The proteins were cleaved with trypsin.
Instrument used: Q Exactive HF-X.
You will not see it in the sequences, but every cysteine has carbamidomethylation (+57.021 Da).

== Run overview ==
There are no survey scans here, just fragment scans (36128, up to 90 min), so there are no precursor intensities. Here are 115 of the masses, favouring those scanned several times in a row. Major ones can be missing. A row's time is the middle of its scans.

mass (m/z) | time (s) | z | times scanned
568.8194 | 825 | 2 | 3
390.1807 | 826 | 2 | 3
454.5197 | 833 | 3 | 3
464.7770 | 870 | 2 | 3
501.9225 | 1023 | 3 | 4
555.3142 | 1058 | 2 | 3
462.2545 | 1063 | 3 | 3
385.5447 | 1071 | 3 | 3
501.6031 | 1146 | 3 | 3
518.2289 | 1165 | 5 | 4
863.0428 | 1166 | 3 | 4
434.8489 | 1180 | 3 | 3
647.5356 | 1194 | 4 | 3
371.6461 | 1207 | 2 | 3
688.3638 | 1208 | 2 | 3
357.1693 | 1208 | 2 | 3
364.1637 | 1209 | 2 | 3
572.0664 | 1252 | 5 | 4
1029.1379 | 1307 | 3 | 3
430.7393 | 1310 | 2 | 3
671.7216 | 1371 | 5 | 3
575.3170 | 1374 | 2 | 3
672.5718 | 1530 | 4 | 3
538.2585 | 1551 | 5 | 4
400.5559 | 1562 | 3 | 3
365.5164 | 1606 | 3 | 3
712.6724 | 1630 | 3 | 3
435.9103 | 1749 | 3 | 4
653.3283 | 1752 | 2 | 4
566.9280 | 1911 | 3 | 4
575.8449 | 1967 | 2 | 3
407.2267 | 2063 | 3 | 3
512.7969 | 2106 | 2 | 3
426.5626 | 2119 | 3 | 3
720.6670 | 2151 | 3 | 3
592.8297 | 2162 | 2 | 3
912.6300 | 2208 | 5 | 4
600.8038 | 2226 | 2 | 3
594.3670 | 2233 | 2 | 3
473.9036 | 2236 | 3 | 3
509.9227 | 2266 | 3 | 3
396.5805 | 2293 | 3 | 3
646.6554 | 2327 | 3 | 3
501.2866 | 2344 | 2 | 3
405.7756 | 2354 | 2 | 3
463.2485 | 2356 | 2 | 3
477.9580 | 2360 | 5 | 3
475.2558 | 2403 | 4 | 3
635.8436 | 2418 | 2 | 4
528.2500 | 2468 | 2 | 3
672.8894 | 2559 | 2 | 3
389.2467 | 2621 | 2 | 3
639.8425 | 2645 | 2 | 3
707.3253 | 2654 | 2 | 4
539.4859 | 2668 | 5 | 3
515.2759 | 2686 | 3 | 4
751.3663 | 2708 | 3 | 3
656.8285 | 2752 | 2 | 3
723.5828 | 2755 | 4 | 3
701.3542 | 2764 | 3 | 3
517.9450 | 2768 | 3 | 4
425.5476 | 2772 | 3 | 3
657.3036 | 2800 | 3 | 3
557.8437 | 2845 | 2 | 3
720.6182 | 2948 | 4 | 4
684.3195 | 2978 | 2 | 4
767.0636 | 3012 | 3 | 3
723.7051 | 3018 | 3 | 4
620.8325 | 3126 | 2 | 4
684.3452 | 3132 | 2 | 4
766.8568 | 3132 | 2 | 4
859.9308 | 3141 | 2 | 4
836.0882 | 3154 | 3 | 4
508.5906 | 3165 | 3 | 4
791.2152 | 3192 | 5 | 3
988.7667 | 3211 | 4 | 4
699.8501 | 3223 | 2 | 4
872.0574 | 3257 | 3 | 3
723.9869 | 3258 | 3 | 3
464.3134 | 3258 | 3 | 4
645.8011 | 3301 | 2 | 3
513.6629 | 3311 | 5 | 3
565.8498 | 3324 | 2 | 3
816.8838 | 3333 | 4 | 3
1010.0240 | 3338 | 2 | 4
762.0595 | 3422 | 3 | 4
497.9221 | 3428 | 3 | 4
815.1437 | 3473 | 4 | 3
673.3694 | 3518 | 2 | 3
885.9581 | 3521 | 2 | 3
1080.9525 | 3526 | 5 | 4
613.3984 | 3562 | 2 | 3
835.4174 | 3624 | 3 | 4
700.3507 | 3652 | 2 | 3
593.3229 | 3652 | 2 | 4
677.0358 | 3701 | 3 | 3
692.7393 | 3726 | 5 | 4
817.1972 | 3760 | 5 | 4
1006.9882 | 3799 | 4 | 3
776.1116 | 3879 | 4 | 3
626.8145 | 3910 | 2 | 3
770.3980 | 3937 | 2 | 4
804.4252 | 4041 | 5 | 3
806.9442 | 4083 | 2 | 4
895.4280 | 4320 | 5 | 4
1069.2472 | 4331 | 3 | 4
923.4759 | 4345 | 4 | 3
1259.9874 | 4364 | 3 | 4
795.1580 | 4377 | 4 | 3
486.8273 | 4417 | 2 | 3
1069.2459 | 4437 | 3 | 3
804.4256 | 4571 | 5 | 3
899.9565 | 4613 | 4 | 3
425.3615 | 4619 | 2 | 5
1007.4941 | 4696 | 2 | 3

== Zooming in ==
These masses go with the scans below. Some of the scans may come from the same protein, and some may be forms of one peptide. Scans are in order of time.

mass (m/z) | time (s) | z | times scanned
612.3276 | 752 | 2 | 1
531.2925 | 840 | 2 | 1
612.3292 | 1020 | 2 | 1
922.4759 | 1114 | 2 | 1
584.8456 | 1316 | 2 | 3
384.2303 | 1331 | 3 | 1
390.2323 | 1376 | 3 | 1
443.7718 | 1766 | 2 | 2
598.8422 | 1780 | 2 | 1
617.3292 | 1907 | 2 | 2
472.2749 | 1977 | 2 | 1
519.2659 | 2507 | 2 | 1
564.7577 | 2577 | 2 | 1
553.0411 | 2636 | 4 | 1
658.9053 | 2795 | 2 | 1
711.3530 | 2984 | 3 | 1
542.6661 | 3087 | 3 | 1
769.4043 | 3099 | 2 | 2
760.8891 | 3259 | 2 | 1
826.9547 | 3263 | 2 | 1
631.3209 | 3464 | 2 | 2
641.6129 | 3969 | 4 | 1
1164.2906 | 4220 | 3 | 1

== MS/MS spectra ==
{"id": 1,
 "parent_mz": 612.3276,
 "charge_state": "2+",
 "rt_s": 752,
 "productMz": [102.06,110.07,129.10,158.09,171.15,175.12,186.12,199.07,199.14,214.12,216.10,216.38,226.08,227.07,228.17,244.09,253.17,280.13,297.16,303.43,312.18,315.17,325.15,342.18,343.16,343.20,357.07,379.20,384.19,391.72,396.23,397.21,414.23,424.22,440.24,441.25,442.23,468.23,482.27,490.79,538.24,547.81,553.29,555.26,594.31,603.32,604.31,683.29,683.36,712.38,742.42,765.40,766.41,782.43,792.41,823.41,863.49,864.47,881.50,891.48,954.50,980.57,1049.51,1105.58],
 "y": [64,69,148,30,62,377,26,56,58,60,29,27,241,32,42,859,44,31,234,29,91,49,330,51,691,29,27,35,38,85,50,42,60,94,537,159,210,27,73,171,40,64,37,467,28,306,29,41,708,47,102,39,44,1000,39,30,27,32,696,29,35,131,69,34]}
Matched peaks:
- a1, 102.06
- H immonium, 110.07
- y1-NH3, 158.09
- internal VV-CO, 171.15
- y1, 175.12
- internal NV-CO, 186.12
- internal VV, 199.14
- internal NV, 214.12
- a2, 216.10
- b2-H2O, 226.08
- b2-NH3, 227.07
- internal VK, 228.17
- b2, 244.09
- y2, 312.18
- a3, 315.17
- b3-H2O, 325.15
- y5++, 342.18
- b3, 343.16
- internal VKD, 343.20
- y6++, 391.72
- a4, 414.23
- b4-H2O, 424.22
- y3, 440.24
- y7++, 441.25
- b4, 442.23
- y8-NH3++, 482.27
- y8++, 490.79
- y4-NH3, 538.24
- y9++, 547.81
- y4, 555.26
- precursor-H2O++, 603.32
- y5, 683.36
- y6-NH3, 765.40
- b7-H2O, 766.41
- y6, 782.43
- y7-H2O, 863.49
- y7-NH3, 864.47
- y7, 881.50
- y8, 980.57
Rank 1: ENVVVKDQHR
Confidence in the match: very strong

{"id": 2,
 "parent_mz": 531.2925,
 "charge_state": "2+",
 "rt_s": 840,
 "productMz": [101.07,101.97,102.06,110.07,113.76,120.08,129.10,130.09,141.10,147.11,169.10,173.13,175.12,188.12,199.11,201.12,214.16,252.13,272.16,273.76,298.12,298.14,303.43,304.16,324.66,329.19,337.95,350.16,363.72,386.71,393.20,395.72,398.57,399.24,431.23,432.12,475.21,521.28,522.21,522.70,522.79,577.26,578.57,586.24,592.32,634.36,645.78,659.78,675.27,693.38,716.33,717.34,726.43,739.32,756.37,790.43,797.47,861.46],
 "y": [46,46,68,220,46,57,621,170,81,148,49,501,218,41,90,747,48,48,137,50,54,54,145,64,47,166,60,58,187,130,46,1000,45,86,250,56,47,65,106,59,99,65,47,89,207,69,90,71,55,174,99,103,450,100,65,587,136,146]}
Matched peaks:
- internal AP-CO, 141.10
- internal AP, 169.10
- a2, 173.13
- y1, 175.12
- internal PT, 199.11
- b2, 201.12
- b3, 272.16
- y7-CH4SO++, 363.72
- y7-H2O++, 386.71
- y7++, 395.72
- y8-CH4SO++, 399.24
- y8++, 431.23
- y4, 521.28
- y5, 592.32
- y6, 693.38
- y7-CH4SO, 726.43
- y7, 790.43
- y8-CH4SO, 797.47
- y8, 861.46
Rank 1: SLAPTAAM[+15.9949]KR
Confidence in the match: very strong

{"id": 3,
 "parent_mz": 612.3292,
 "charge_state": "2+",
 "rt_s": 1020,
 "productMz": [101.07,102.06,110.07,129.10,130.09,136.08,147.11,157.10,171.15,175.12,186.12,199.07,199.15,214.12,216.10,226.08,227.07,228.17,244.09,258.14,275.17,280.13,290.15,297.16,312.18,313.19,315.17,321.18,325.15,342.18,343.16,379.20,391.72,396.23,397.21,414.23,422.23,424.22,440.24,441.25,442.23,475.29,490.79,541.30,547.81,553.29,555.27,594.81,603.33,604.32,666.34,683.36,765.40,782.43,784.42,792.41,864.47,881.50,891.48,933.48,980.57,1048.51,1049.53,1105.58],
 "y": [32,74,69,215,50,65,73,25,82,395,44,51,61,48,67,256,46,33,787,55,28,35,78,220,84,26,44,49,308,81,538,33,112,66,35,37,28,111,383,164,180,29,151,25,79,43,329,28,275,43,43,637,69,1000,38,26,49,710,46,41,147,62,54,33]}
The same precursor as scan 1, but 4 min later. The peaks in common include that scan's y5++, y6, y6++, y7, y7++, y8, y8++ and y9++.
Matched peaks:
- Q immonium, 101.07
- a1, 102.06
- H immonium, 110.07
- internal VV-CO, 171.15
- y1, 175.12
- internal NV-CO, 186.12
- internal VV, 199.15
- internal NV, 214.12
- a2, 216.10
- b2-H2O, 226.08
- b2-NH3, 227.07
- internal VK, 228.17
- b2, 244.09
- y2, 312.18
- internal NVV, 313.19
- a3, 315.17
- b3-H2O, 325.15
- y5++, 342.18
- b3, 343.16
- y6++, 391.72
- a4, 414.23
- y3-H2O, 422.23
- b4-H2O, 424.22
- y3, 440.24
- y7++, 441.25
- b4, 442.23
- y8++, 490.79
- b5, 541.30
- y9++, 547.81
- y4, 555.27
- precursor-H2O++, 603.33
- y5-NH3, 666.34
- y5, 683.36
- y6-NH3, 765.40
- y6, 782.43
- b7, 784.42
- y7-NH3, 864.47
- y7, 881.50
- y8, 980.57
Rank 1: ENVVVKDQHR
Confidence in the match: very strong

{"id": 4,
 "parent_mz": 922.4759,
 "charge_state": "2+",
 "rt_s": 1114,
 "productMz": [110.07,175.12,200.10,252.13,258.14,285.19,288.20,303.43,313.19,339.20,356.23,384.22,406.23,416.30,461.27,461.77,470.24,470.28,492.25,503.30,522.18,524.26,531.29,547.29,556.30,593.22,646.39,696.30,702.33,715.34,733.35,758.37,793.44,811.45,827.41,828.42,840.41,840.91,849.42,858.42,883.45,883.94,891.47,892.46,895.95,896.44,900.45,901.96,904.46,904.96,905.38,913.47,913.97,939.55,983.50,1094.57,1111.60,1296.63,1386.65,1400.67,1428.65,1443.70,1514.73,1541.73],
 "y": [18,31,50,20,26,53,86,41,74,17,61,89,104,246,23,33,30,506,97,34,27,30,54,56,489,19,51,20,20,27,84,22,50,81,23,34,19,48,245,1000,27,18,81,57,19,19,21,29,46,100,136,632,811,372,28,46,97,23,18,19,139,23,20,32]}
Matched peaks:
- H immonium, 110.07
- b3, 200.10
- a4, 285.19
- b4, 313.19
- a5, 356.23
- b5, 384.22
- y3, 416.30
- a6, 503.30
- internal HRTE, 524.26
- b6, 531.29
- y9-H2O++, 547.29
- y9++, 556.30
- y5, 646.39
- b8-H2O, 715.34
- b8, 733.35
- b16-NH3++, 840.91
- b16++, 849.42
- precursor-H2O++, 913.47
- precursor-NH3++, 913.97
- y7, 939.55
- y9-NH3, 1094.57
- y9, 1111.60
- y11-NH3, 1296.63
- b14, 1428.65
- y12-NH3, 1443.70
- y13-NH3, 1514.73
- b15, 1541.73
Rank 1: AAGLAFSDGDHRTEIRK
Confidence in the match: very strong

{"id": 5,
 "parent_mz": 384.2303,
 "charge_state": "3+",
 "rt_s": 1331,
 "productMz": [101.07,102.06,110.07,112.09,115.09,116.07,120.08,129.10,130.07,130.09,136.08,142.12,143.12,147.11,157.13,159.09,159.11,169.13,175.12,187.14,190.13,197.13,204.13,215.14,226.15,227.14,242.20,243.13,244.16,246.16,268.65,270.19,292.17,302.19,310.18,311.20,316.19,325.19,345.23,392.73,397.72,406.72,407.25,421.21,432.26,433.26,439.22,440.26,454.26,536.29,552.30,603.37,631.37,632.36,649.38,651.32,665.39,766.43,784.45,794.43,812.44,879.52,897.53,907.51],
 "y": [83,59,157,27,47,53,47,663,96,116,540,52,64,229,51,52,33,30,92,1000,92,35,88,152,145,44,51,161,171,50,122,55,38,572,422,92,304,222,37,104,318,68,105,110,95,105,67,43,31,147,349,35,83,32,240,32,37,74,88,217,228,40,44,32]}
Matched peaks: no assignments
Rank 1: unassigned

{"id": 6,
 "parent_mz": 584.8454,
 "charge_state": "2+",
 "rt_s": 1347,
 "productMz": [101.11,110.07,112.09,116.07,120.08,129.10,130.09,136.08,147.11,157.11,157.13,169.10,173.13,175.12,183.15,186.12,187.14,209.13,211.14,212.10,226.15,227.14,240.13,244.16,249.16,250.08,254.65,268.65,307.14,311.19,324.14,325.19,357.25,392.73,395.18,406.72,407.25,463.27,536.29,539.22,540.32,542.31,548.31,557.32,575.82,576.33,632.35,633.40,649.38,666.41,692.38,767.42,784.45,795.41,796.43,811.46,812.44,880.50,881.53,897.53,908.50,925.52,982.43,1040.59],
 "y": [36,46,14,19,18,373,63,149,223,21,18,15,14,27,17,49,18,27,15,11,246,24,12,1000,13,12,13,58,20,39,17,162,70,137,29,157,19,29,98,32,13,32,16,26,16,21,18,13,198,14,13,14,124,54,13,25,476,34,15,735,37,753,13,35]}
Matched peaks:
- K immonium, 101.11
- H immonium, 110.07
- R-NH3 immonium, 112.09
- y1-H2O, 129.10
- y1-NH3, 130.09
- Y immonium, 136.08
- y1, 147.11
- internal LP-CO, 183.15
- internal LP, 211.14
- y2-H2O, 226.15
- y2-NH3, 227.14
- y2, 244.16
- b4++, 268.65
- b5++, 325.19
- y3, 357.25
- b6++, 406.72
- b3, 407.25
- b7++, 463.27
- b4, 536.29
- precursor-NH3++, 576.33
- b5-NH3, 632.35
- y5, 633.40
- b5, 649.38
- a6, 784.45
- b6-NH3, 795.41
- b6, 812.44
- a7, 897.53
- b7-NH3, 908.50
- b7, 925.52
Rank 1: RIHELYLPK
Confidence in the match: very strong

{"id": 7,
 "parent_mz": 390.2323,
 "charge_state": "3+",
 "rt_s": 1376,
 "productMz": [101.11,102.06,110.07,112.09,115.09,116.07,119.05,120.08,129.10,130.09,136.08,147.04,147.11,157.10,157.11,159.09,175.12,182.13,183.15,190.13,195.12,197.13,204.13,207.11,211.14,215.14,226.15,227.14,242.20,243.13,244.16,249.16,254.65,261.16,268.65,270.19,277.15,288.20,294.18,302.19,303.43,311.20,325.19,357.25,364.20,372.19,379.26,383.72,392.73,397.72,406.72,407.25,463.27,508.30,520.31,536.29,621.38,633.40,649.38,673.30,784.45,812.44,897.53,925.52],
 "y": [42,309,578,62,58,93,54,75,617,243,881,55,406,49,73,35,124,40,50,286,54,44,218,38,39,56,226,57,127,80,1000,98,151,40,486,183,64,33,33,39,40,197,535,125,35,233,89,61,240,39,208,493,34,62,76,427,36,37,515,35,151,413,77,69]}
Same neutral mass as scan 6, in a different charge state and at about the same time. Shared peaks include that scan's b6, b6++, b7, b7++, y1, y2, y3 and y5.
Matched peaks:
- K immonium, 101.11
- E immonium, 102.06
- H immonium, 110.07
- R-NH3 immonium, 112.09
- y1-H2O, 129.10
- y1-NH3, 130.09
- Y immonium, 136.08
- y1, 147.11
- internal LP-CO, 183.15
- b3-H2O++, 195.12
- b3++, 204.13
- internal LP, 211.14
- internal EL-CO, 215.14
- y2-H2O, 226.15
- y2-NH3, 227.14
- a2, 242.20
- internal EL, 243.13
- y2, 244.16
- internal LY-CO, 249.16
- b4++, 268.65
- b2, 270.19
- internal LY, 277.15
- b5++, 325.19
- y3, 357.25
- a3, 379.26
- b6-H2O++, 397.72
- b6++, 406.72
- b3, 407.25
- b7++, 463.27
- a4, 508.30
- y4, 520.31
- b4, 536.29
- a5, 621.38
- y5, 633.40
- b5, 649.38
- a6, 784.45
- b6, 812.44
- a7, 897.53
- b7, 925.52
Rank 1: RIHELYLPK
Confidence in the match: very strong

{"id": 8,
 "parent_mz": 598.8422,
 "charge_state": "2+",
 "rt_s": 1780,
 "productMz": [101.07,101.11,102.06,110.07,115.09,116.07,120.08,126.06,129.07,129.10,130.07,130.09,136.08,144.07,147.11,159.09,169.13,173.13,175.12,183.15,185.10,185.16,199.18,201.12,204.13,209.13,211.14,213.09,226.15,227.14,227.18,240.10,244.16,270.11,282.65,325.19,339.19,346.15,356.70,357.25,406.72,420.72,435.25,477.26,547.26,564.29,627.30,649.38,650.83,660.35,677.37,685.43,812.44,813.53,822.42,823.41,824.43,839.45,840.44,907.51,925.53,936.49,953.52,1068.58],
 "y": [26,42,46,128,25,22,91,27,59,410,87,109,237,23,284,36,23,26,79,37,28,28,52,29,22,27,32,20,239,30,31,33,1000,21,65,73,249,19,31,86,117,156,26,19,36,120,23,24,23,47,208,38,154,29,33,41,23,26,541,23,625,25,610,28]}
Compared with scan 6, the neutral mass is about 27.99 Da heavier. Recurring here: that scan's y1, y2 and y3. Moved by the same mass, divided by the ion's charge: scan 6's b3 to 435.25, b4 to 564.29, b4++ to 282.65, b5 to 677.37, b5++ to 339.19.
Matched peaks:
- K immonium, 101.11
- E immonium, 102.06
- H immonium, 110.07
- y1-H2O, 129.10
- y1-NH3, 130.09
- Y immonium, 136.08
- y1, 147.11
- internal LP-CO, 183.15
- b1, 185.10
- internal LP, 211.14
- y2-H2O, 226.15
- y2-NH3, 227.14
- y2, 244.16
- b4++, 282.65
- b5++, 339.19
- y3, 357.25
- b6++, 420.72
- b3, 435.25
- b7++, 477.26
- b4-NH3, 547.26
- b4, 564.29
- a5, 649.38
- b5-NH3, 660.35
- b5, 677.37
- a6, 812.44
- b6-NH3, 823.41
- b6, 840.44
- a7, 925.53
- b7-NH3, 936.49
- b7, 953.52
Rank 1: [+27.9949]-RIHELYLPK
Confidence in the match: moderate

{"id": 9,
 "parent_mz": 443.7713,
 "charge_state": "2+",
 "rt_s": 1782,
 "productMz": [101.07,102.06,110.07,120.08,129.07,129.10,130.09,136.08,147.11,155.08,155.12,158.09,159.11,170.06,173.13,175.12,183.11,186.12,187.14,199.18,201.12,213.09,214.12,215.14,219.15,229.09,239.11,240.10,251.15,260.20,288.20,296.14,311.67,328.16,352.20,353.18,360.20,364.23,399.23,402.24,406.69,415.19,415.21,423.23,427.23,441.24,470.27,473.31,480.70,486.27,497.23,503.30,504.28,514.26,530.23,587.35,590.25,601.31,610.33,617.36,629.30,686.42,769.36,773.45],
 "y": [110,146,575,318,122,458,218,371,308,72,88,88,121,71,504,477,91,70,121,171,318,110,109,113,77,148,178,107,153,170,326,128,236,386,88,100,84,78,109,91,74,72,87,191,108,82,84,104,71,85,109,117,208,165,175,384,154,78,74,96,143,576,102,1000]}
Matched peaks:
- y1-H2O, 129.10
- y1-NH3, 130.09
- y1, 147.11
- a2, 173.13
- b2-H2O, 183.11
- b2, 201.12
- y2, 260.20
- internal VNN, 328.16
- internal SVNN, 415.19
- internal VNNV, 427.23
- internal NNVL, 441.24
- y4, 473.31
- y5, 587.35
- y6, 686.42
- y7, 773.45
Rank 1: LSVNNVLK
Confidence in the match: very strong

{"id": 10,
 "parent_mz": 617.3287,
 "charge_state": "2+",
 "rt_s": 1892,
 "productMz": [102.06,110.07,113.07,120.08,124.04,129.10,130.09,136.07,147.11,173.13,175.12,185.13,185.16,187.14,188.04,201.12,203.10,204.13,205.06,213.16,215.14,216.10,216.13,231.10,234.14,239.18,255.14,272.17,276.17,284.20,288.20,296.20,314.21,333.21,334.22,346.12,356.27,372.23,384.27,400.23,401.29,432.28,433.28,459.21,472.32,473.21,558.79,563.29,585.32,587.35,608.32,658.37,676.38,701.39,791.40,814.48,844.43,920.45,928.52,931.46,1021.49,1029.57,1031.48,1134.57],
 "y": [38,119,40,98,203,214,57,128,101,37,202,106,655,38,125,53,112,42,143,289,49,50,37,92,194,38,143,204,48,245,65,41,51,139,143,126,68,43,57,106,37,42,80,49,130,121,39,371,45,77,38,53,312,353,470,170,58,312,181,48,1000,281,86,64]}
Matched peaks:
- E immonium, 102.06
- Y immonium, 136.07
- y1, 175.12
- a2, 185.16
- internal LT-CO, 187.14
- internal TE-CO, 203.10
- b2, 213.16
- internal LT, 215.14
- internal TE, 231.10
- y2-NH3, 255.14
- y2, 272.17
- b3-H2O, 296.20
- b3, 314.21
- internal TED, 346.12
- y3, 400.23
- internal LTED, 459.21
- y9-H2O++, 558.79
- y4, 563.29
- precursor-H2O++, 608.32
- y5, 676.38
- y6, 791.40
- y7, 920.45
- y8, 1021.49
- y9, 1134.57
Rank 1: VLTEDIYQPR
Confidence in the match: very strong
Looks chimeric with: GM[+15.9949]TNINDALLR (2+, m/z 617.32): b2 205.06, y2 288.20, y3 401.29, y4 472.32, y5 587.35, y6 701.39, y7 814.48, y8 928.52, y9 1029.57

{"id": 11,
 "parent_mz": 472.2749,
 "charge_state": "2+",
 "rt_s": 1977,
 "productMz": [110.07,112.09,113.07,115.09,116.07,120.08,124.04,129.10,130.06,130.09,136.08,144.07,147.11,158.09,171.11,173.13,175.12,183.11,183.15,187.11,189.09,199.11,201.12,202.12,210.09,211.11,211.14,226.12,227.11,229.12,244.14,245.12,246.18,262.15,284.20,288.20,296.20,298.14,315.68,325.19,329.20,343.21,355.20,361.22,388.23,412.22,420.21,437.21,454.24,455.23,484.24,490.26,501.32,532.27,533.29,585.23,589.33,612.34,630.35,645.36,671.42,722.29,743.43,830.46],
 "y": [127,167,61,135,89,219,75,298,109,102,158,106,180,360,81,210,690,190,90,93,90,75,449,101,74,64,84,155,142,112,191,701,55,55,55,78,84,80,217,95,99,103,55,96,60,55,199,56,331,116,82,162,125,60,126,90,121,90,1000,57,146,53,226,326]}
Matched peaks:
- y1-H2O, 129.10
- y1-NH3, 130.09
- y1, 147.11
- a2, 173.13
- b2-H2O, 183.11
- b2, 201.12
- b3-H2O, 296.20
- y6++, 315.68
- internal PLGS, 355.20
- y4, 420.21
- internal PLGSE, 484.24
- y5, 533.29
- y6-H2O, 612.34
- y6, 630.35
- y7, 743.43
- y8, 830.46
Rank 1: ISLPLGSEK
Confidence in the match: very strong

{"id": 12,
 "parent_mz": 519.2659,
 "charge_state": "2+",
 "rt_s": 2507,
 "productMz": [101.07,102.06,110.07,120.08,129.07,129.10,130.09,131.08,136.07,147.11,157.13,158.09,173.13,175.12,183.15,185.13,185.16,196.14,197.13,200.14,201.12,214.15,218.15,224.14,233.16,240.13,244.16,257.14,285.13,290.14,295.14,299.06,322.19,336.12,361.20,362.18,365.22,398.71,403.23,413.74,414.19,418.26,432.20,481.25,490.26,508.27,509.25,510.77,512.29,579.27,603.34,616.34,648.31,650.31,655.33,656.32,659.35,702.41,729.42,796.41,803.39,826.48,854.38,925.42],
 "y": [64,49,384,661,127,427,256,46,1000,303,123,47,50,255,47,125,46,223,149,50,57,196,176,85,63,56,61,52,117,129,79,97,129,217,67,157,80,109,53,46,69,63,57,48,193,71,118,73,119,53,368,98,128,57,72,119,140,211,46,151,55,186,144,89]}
Matched peaks:
- Y immonium, 136.07
- y1-NH3, 158.09
- y1, 175.12
- y2, 290.14
- b3, 336.12
- y3, 403.23
- y4, 490.26
- y5, 603.34
- y6, 702.41
Rank 1: DGYVLSLN[+0.9840]R
Confidence in the match: very strong

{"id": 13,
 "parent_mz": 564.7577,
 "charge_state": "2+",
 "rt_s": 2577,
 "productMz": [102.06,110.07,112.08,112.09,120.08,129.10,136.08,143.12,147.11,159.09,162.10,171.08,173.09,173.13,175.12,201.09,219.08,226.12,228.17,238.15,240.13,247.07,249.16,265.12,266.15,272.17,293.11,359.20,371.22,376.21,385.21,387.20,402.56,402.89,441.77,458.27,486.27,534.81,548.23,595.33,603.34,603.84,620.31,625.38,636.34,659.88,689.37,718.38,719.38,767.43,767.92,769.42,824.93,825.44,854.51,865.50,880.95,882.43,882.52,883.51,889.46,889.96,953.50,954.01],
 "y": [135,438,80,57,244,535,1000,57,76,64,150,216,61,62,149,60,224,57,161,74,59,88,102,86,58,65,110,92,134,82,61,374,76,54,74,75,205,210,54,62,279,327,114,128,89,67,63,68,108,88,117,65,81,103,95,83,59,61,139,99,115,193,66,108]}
Matched peaks:
- y1-H2O, 129.10
- Y immonium, 136.08
- y1, 147.11
- a2, 219.08
- b2, 247.07
- y5, 620.31
- y6, 719.38
- y7, 882.43
Rank 1: DMYVDLNMK
Confidence in the match: very strong

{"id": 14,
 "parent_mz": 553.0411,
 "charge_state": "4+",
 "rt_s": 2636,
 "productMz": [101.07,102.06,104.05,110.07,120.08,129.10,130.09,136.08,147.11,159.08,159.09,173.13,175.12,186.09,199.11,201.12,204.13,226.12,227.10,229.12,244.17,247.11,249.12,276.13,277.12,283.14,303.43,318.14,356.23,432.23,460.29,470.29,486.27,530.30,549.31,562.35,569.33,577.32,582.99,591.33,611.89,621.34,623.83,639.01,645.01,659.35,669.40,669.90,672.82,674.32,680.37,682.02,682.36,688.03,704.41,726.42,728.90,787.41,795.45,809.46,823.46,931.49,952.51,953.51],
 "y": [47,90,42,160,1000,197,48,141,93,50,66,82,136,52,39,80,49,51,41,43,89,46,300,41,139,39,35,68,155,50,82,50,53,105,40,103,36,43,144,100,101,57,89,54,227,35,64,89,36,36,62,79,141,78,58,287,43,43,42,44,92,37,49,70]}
Matched peaks:
- E immonium, 102.06
- H immonium, 110.07
- F immonium, 120.08
- internal TG, 159.08
- y1, 175.12
- internal LD-CO, 201.12
- internal LD, 229.12
- a2, 249.12
- b2, 277.12
- y6++, 356.23
- y8++, 470.29
- y14+++, 530.30
- y15+++, 549.31
- y10++, 562.35
- y16+++, 582.99
- y11++, 611.89
- y17+++, 621.34
- y18+++, 645.01
- y12++, 669.40
- y12++ 13C, 669.90
- y19+++, 688.03
- y13++, 726.42
- y7-NH3, 809.46
- y15++, 823.46
- y17++, 931.49
Rank 1: FEADTGHNDVALLDLARPVR
Confidence in the match: very strong

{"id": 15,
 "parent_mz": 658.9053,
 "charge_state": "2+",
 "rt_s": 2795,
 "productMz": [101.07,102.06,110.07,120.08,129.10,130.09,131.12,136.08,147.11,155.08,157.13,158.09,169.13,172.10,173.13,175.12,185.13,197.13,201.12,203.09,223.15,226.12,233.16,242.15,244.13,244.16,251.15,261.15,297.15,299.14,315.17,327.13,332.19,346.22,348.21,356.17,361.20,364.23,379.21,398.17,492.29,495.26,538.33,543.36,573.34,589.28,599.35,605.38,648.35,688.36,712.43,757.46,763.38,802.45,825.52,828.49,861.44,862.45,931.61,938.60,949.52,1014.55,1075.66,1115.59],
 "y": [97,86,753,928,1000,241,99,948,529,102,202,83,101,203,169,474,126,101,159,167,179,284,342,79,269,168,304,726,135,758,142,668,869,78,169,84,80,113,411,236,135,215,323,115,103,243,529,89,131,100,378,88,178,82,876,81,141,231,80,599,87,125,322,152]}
Matched peaks:
- Q immonium, 101.07
- H immonium, 110.07
- y1-NH3, 158.09
- y1, 175.12
- b2, 242.15
- b3-H2O, 361.20
- internal HLL, 364.23
- b3, 379.21
- b4, 492.29
- y9++, 538.33
- y5, 599.35
- b5, 605.38
- y6, 712.43
- y7, 825.52
- y8, 938.60
- y9, 1075.66
Rank 1: LQHLLLPVLDR
Confidence in the match: very strong

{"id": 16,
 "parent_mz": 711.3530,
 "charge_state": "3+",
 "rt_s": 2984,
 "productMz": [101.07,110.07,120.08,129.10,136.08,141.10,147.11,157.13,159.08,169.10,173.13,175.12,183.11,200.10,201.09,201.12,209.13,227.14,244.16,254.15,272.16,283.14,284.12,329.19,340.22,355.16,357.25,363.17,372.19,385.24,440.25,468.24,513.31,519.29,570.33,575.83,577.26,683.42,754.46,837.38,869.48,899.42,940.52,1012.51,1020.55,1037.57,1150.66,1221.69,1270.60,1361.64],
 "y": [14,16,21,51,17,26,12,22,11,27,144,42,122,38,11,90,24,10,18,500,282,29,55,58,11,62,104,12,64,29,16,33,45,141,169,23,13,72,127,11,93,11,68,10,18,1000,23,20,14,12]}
Matched peaks:
- a2, 101.07
- y1-H2O, 129.10
- y1, 147.11
- b4, 283.14
- y4-NH3, 372.19
- y11++, 519.29
- y10, 940.52
- y11-NH3, 1020.55
- y11, 1037.57
Rank 1: GAPGPDGNNGAQGPPGLQGVQGGK selected as M+2
Confidence in the match: weak

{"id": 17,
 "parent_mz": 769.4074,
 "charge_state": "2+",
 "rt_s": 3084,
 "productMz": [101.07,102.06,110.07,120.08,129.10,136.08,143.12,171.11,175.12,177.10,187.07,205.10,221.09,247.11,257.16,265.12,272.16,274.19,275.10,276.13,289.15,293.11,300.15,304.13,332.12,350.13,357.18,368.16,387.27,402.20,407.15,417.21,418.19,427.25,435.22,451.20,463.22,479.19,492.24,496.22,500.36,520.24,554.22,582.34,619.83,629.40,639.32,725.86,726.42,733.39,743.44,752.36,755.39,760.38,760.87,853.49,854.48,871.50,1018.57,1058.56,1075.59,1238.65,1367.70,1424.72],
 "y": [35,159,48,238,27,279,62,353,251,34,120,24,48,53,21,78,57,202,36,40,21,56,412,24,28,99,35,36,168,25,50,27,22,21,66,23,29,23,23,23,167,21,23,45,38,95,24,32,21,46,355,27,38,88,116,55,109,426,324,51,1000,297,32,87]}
Matched peaks:
- Q immonium, 101.07
- E immonium, 102.06
- F immonium, 120.08
- Y immonium, 136.08
- a2, 143.12
- b2, 171.11
- y1, 175.12
- internal GF-CO, 177.10
- internal GE, 187.07
- internal GF, 205.10
- internal YG, 221.09
- y2-NH3, 257.16
- internal EY-CO, 265.12
- a3, 272.16
- y2, 274.19
- internal EY-H2O, 275.10
- internal FQ, 276.13
- internal EY, 293.11
- b3, 300.15
- internal GEY-H2O, 332.12
- internal GEY, 350.13
- internal NEL, 357.18
- internal YGF, 368.16
- y3, 387.27
- internal GEYG, 407.15
- y7-H2O++, 427.25
- a4, 435.22
- b4, 463.22
- a5, 492.24
- internal YGFQ, 496.22
- y4, 500.36
- b5, 520.24
- y10++, 619.83
- y5, 629.40
- y6, 743.44
- y7-H2O, 853.49
- y7-NH3, 854.48
- y7, 871.50
- y8, 1018.57
- y9-NH3, 1058.56
- y9, 1075.59
- y10, 1238.65
- y11, 1367.70
- y12, 1424.72
Rank 1: LGEYGFQNELIVR
Confidence in the match: very strong

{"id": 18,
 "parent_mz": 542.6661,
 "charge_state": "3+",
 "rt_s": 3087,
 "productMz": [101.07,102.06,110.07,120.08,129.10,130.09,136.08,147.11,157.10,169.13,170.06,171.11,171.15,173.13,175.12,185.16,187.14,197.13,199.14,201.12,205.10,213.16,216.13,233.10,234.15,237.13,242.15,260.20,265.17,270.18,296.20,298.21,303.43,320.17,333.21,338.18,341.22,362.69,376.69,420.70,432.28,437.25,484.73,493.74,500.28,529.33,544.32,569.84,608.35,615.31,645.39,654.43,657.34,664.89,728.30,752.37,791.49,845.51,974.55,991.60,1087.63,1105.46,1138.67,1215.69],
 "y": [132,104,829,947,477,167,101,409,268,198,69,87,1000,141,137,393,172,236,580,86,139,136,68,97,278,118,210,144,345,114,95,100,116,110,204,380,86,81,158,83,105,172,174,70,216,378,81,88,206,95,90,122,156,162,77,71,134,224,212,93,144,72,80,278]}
Matched peaks:
- Q immonium, 101.07
- E immonium, 102.06
- y1-H2O, 129.10
- y1-NH3, 130.09
- y1, 147.11
- a2, 171.15
- b2, 199.14
- internal IGA, 242.15
- y2, 260.20
- internal VIG, 270.18
- b3, 298.21
- internal VIGA, 341.22
- y9++, 544.32
- y11++, 608.35
- y5, 645.39
- y12++, 664.89
- y7, 845.51
- y8, 974.55
- y9, 1087.63
- y11, 1215.69
Rank 1: VVVIGALETVQKELK
Confidence in the match: very strong
Looks chimeric with: SLHVLDTFDGHFDGVPVVSK (4+, m/z 543.03): b2 201.12, y2 234.15, y3 333.21, b3 338.18, y4 432.28, b4 437.25, y5 529.33

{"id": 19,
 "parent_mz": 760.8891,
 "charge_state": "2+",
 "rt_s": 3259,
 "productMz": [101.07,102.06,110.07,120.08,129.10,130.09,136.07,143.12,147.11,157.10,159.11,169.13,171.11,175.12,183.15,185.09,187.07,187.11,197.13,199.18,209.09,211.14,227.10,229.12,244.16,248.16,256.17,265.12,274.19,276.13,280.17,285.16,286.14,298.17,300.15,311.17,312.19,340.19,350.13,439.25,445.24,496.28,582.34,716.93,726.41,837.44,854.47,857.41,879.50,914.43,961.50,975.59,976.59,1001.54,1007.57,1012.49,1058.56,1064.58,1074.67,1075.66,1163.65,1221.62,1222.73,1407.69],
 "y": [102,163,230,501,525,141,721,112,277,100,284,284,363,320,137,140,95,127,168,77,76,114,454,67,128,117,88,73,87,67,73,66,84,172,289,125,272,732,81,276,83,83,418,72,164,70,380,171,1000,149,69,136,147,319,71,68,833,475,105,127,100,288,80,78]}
Compared with scan 17, the neutral mass is about 17.04 Da lighter. Shared peaks include that scan's b2, b3, y1 and y2. Moved by the same mass: scan 17's y6 to 726.41, y7 to 854.47, y8 to 1001.54, y9 to 1058.56, y10 to 1221.62.
Matched peaks:
- Q immonium, 101.07
- E immonium, 102.06
- F immonium, 120.08
- Y immonium, 136.07
- a2, 143.12
- b2, 171.11
- y1, 175.12
- y2, 274.19
- b3, 300.15
- internal GEY, 350.13
- y6, 726.41
- y7-NH3, 837.44
- y7, 854.47
- y8, 1001.54
- y9, 1058.56
- y10, 1221.62
- y12, 1407.69
Rank 1: LGEYGFQN[-17.0265]ELIVR
Confidence in the match: moderate

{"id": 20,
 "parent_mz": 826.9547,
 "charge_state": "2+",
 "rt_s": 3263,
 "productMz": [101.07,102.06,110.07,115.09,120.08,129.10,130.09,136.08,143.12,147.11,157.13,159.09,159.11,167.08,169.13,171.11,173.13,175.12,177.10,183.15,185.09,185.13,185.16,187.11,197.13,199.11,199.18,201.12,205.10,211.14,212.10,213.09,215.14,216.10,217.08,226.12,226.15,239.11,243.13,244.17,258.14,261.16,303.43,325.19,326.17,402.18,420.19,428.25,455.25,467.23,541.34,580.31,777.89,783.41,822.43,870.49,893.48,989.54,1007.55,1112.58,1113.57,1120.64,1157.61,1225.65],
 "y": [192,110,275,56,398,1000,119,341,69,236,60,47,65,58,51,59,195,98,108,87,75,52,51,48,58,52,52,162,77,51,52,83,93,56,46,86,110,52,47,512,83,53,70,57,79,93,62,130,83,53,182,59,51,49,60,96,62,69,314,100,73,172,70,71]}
Matched peaks:
- Q immonium, 101.07
- H immonium, 110.07
- F immonium, 120.08
- y1-H2O, 129.10
- y1-NH3, 130.09
- y1, 147.11
- internal PS-H2O, 167.08
- internal SL-CO, 173.13
- a2, 177.10
- internal LP-CO, 183.15
- internal PS, 185.09
- internal TL-H2O, 197.13
- internal SL, 201.12
- b2, 205.10
- internal LP, 211.14
- internal TL, 215.14
- internal QS, 216.10
- y2-H2O, 226.15
- internal HT, 239.11
- y2, 244.17
- internal DLP, 326.17
- b4-H2O, 402.18
- b4, 420.19
- y4, 428.25
- internal HTLD, 467.23
- y5, 541.34
- b7, 783.41
- y8, 870.49
- y9-H2O, 989.54
- y9, 1007.55
- b10, 1112.58
- y10, 1120.64
- b11, 1225.65
Rank 1: GFQSLIHTLDLPSPK
Confidence in the match: very strong

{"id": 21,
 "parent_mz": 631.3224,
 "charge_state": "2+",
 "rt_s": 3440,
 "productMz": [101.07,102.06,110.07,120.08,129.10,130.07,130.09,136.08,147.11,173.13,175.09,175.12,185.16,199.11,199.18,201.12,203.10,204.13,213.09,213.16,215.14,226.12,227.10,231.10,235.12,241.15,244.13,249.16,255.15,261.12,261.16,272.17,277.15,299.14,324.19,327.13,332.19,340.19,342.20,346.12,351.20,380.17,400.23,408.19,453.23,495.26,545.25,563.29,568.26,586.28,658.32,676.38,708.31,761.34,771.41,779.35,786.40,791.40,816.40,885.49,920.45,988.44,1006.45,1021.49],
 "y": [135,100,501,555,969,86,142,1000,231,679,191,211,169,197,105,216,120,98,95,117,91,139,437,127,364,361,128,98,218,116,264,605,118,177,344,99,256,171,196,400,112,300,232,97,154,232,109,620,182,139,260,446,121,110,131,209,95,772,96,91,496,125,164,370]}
Against scan 10, this peptide measures about 27.99 Da heavier. The peaks in common include that scan's y1, y2, y3, y4, y5, y6, y7 and y8. Shifted by that mass: scan 10's b2 to 241.15, b3 to 342.20.
Matched peaks:
- Q immonium, 101.07
- E immonium, 102.06
- Y immonium, 136.08
- y1, 175.12
- a2, 213.16
- b2, 241.15
- y2-NH3, 255.15
- y2, 272.17
- b3-H2O, 324.19
- b3, 342.20
- internal TED, 346.12
- y3, 400.23
- b4-H2O, 453.23
- y4, 563.29
- b5-H2O, 568.26
- y5, 676.38
- y6, 791.40
- y7, 920.45
- y8, 1021.49
Rank 1: [+27.9949]-VLTEDIYQPR
Confidence in the match: strong

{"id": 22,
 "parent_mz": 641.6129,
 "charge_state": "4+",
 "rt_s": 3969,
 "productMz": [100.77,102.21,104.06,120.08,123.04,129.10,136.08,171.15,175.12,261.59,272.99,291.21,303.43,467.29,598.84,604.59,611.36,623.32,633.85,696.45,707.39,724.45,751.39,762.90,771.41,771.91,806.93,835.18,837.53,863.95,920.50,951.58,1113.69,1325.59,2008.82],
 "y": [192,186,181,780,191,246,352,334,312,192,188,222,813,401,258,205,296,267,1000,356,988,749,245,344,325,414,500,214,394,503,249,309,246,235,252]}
Matched peaks:
- F immonium, 120.08
- Y immonium, 136.08
- y1, 175.12
- y8++, 467.29
- b5, 611.36
- y11++, 633.85
- a6, 696.45
- y12++, 707.39
- b6, 724.45
- y13-NH3++, 762.90
- y13++, 771.41
- y13++ 13C, 771.91
- y14++, 806.93
- b7, 837.53
- y15++, 863.95
- y16++, 920.50
- b8, 951.58
Rank 1: VQRLNLLNAQFAFDLYRALAAR
Confidence in the match: strong

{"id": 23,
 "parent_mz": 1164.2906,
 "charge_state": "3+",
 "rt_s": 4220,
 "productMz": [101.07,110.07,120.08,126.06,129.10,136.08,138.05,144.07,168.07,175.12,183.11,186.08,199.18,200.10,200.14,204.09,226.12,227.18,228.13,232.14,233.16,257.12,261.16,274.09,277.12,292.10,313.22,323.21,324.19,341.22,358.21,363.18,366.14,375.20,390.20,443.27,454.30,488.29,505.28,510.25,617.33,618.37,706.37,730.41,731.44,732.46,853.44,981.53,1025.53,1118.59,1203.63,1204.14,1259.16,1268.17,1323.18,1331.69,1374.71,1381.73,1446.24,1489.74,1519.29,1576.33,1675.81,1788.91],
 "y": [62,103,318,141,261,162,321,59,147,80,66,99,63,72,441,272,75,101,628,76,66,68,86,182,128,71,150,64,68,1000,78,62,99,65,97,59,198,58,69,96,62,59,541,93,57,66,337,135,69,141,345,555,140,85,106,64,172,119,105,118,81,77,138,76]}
Matched peaks:
- Q immonium, 101.07
- H immonium, 110.07
- F immonium, 120.08
- y1, 175.12
- internal LL-CO, 199.18
- a2, 200.14
- internal QP, 226.12
- internal LL, 227.18
- b2, 228.13
- y2, 232.14
- internal LF-CO, 233.16
- internal QQ, 257.12
- internal LF, 261.16
- internal FE, 277.12
- a3, 313.22
- b3-H2O, 323.21
- b3-NH3, 324.19
- b3, 341.22
- internal PFL, 358.21
- y3, 363.18
- internal LFE, 390.20
- b4, 454.30
- internal PFLF, 505.28
- y4, 510.25
- internal PFLFL, 618.37
- y6, 706.37
- b6, 730.41
- internal PFLFLL, 731.44
- y7, 853.44
- y8, 981.53
- y9, 1118.59
- y19++, 1203.63
- y19++ 13C, 1204.14
- y20-NH3++, 1259.16
- y21-NH3++, 1323.18
- y21++, 1331.69
- y11, 1374.71
- y12, 1489.74
- y24++, 1519.29
- y13, 1675.81
- y14, 1788.91
Rank 1: NLLLFEVQQPFLFLLWDQQHKFPVFMGR
Confidence in the match: very strong

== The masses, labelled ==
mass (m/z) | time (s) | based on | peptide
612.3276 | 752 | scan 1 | ENVVVKDQHR
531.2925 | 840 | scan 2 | SLAPTAAM[+15.9949]KR
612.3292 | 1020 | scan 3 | ENVVVKDQHR
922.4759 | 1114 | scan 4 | AAGLAFSDGDHRTEIRK
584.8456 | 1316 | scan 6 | RIHELYLPK
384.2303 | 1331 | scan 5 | unlabelled
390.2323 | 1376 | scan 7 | RIHELYLPK
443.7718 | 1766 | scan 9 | LSVNNVLK
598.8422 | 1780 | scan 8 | [+27.9949]-RIHELYLPK (uncertain)
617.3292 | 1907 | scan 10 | VLTEDIYQPR
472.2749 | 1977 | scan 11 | ISLPLGSEK
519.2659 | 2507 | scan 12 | DGYVLSLN[+0.9840]R
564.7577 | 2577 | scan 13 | DMYVDLNMK
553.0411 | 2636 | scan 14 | FEADTGHNDVALLDLARPVR
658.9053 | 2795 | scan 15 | LQHLLLPVLDR
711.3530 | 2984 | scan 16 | GAPGPDGNNGAQGPPGLQGVQGGK selected as M+2 (uncertain)
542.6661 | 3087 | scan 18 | VVVIGALETVQKELK
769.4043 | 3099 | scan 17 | LGEYGFQNELIVR
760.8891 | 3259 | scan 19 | LGEYGFQN[-17.0265]ELIVR (uncertain)
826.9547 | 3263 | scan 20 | GFQSLIHTLDLPSPK
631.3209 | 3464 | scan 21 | [+27.9949]-VLTEDIYQPR
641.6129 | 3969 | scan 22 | VQRLNLLNAQFAFDLYRALAAR
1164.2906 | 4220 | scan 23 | NLLLFEVQQPFLFLLWDQQHKFPVFMGR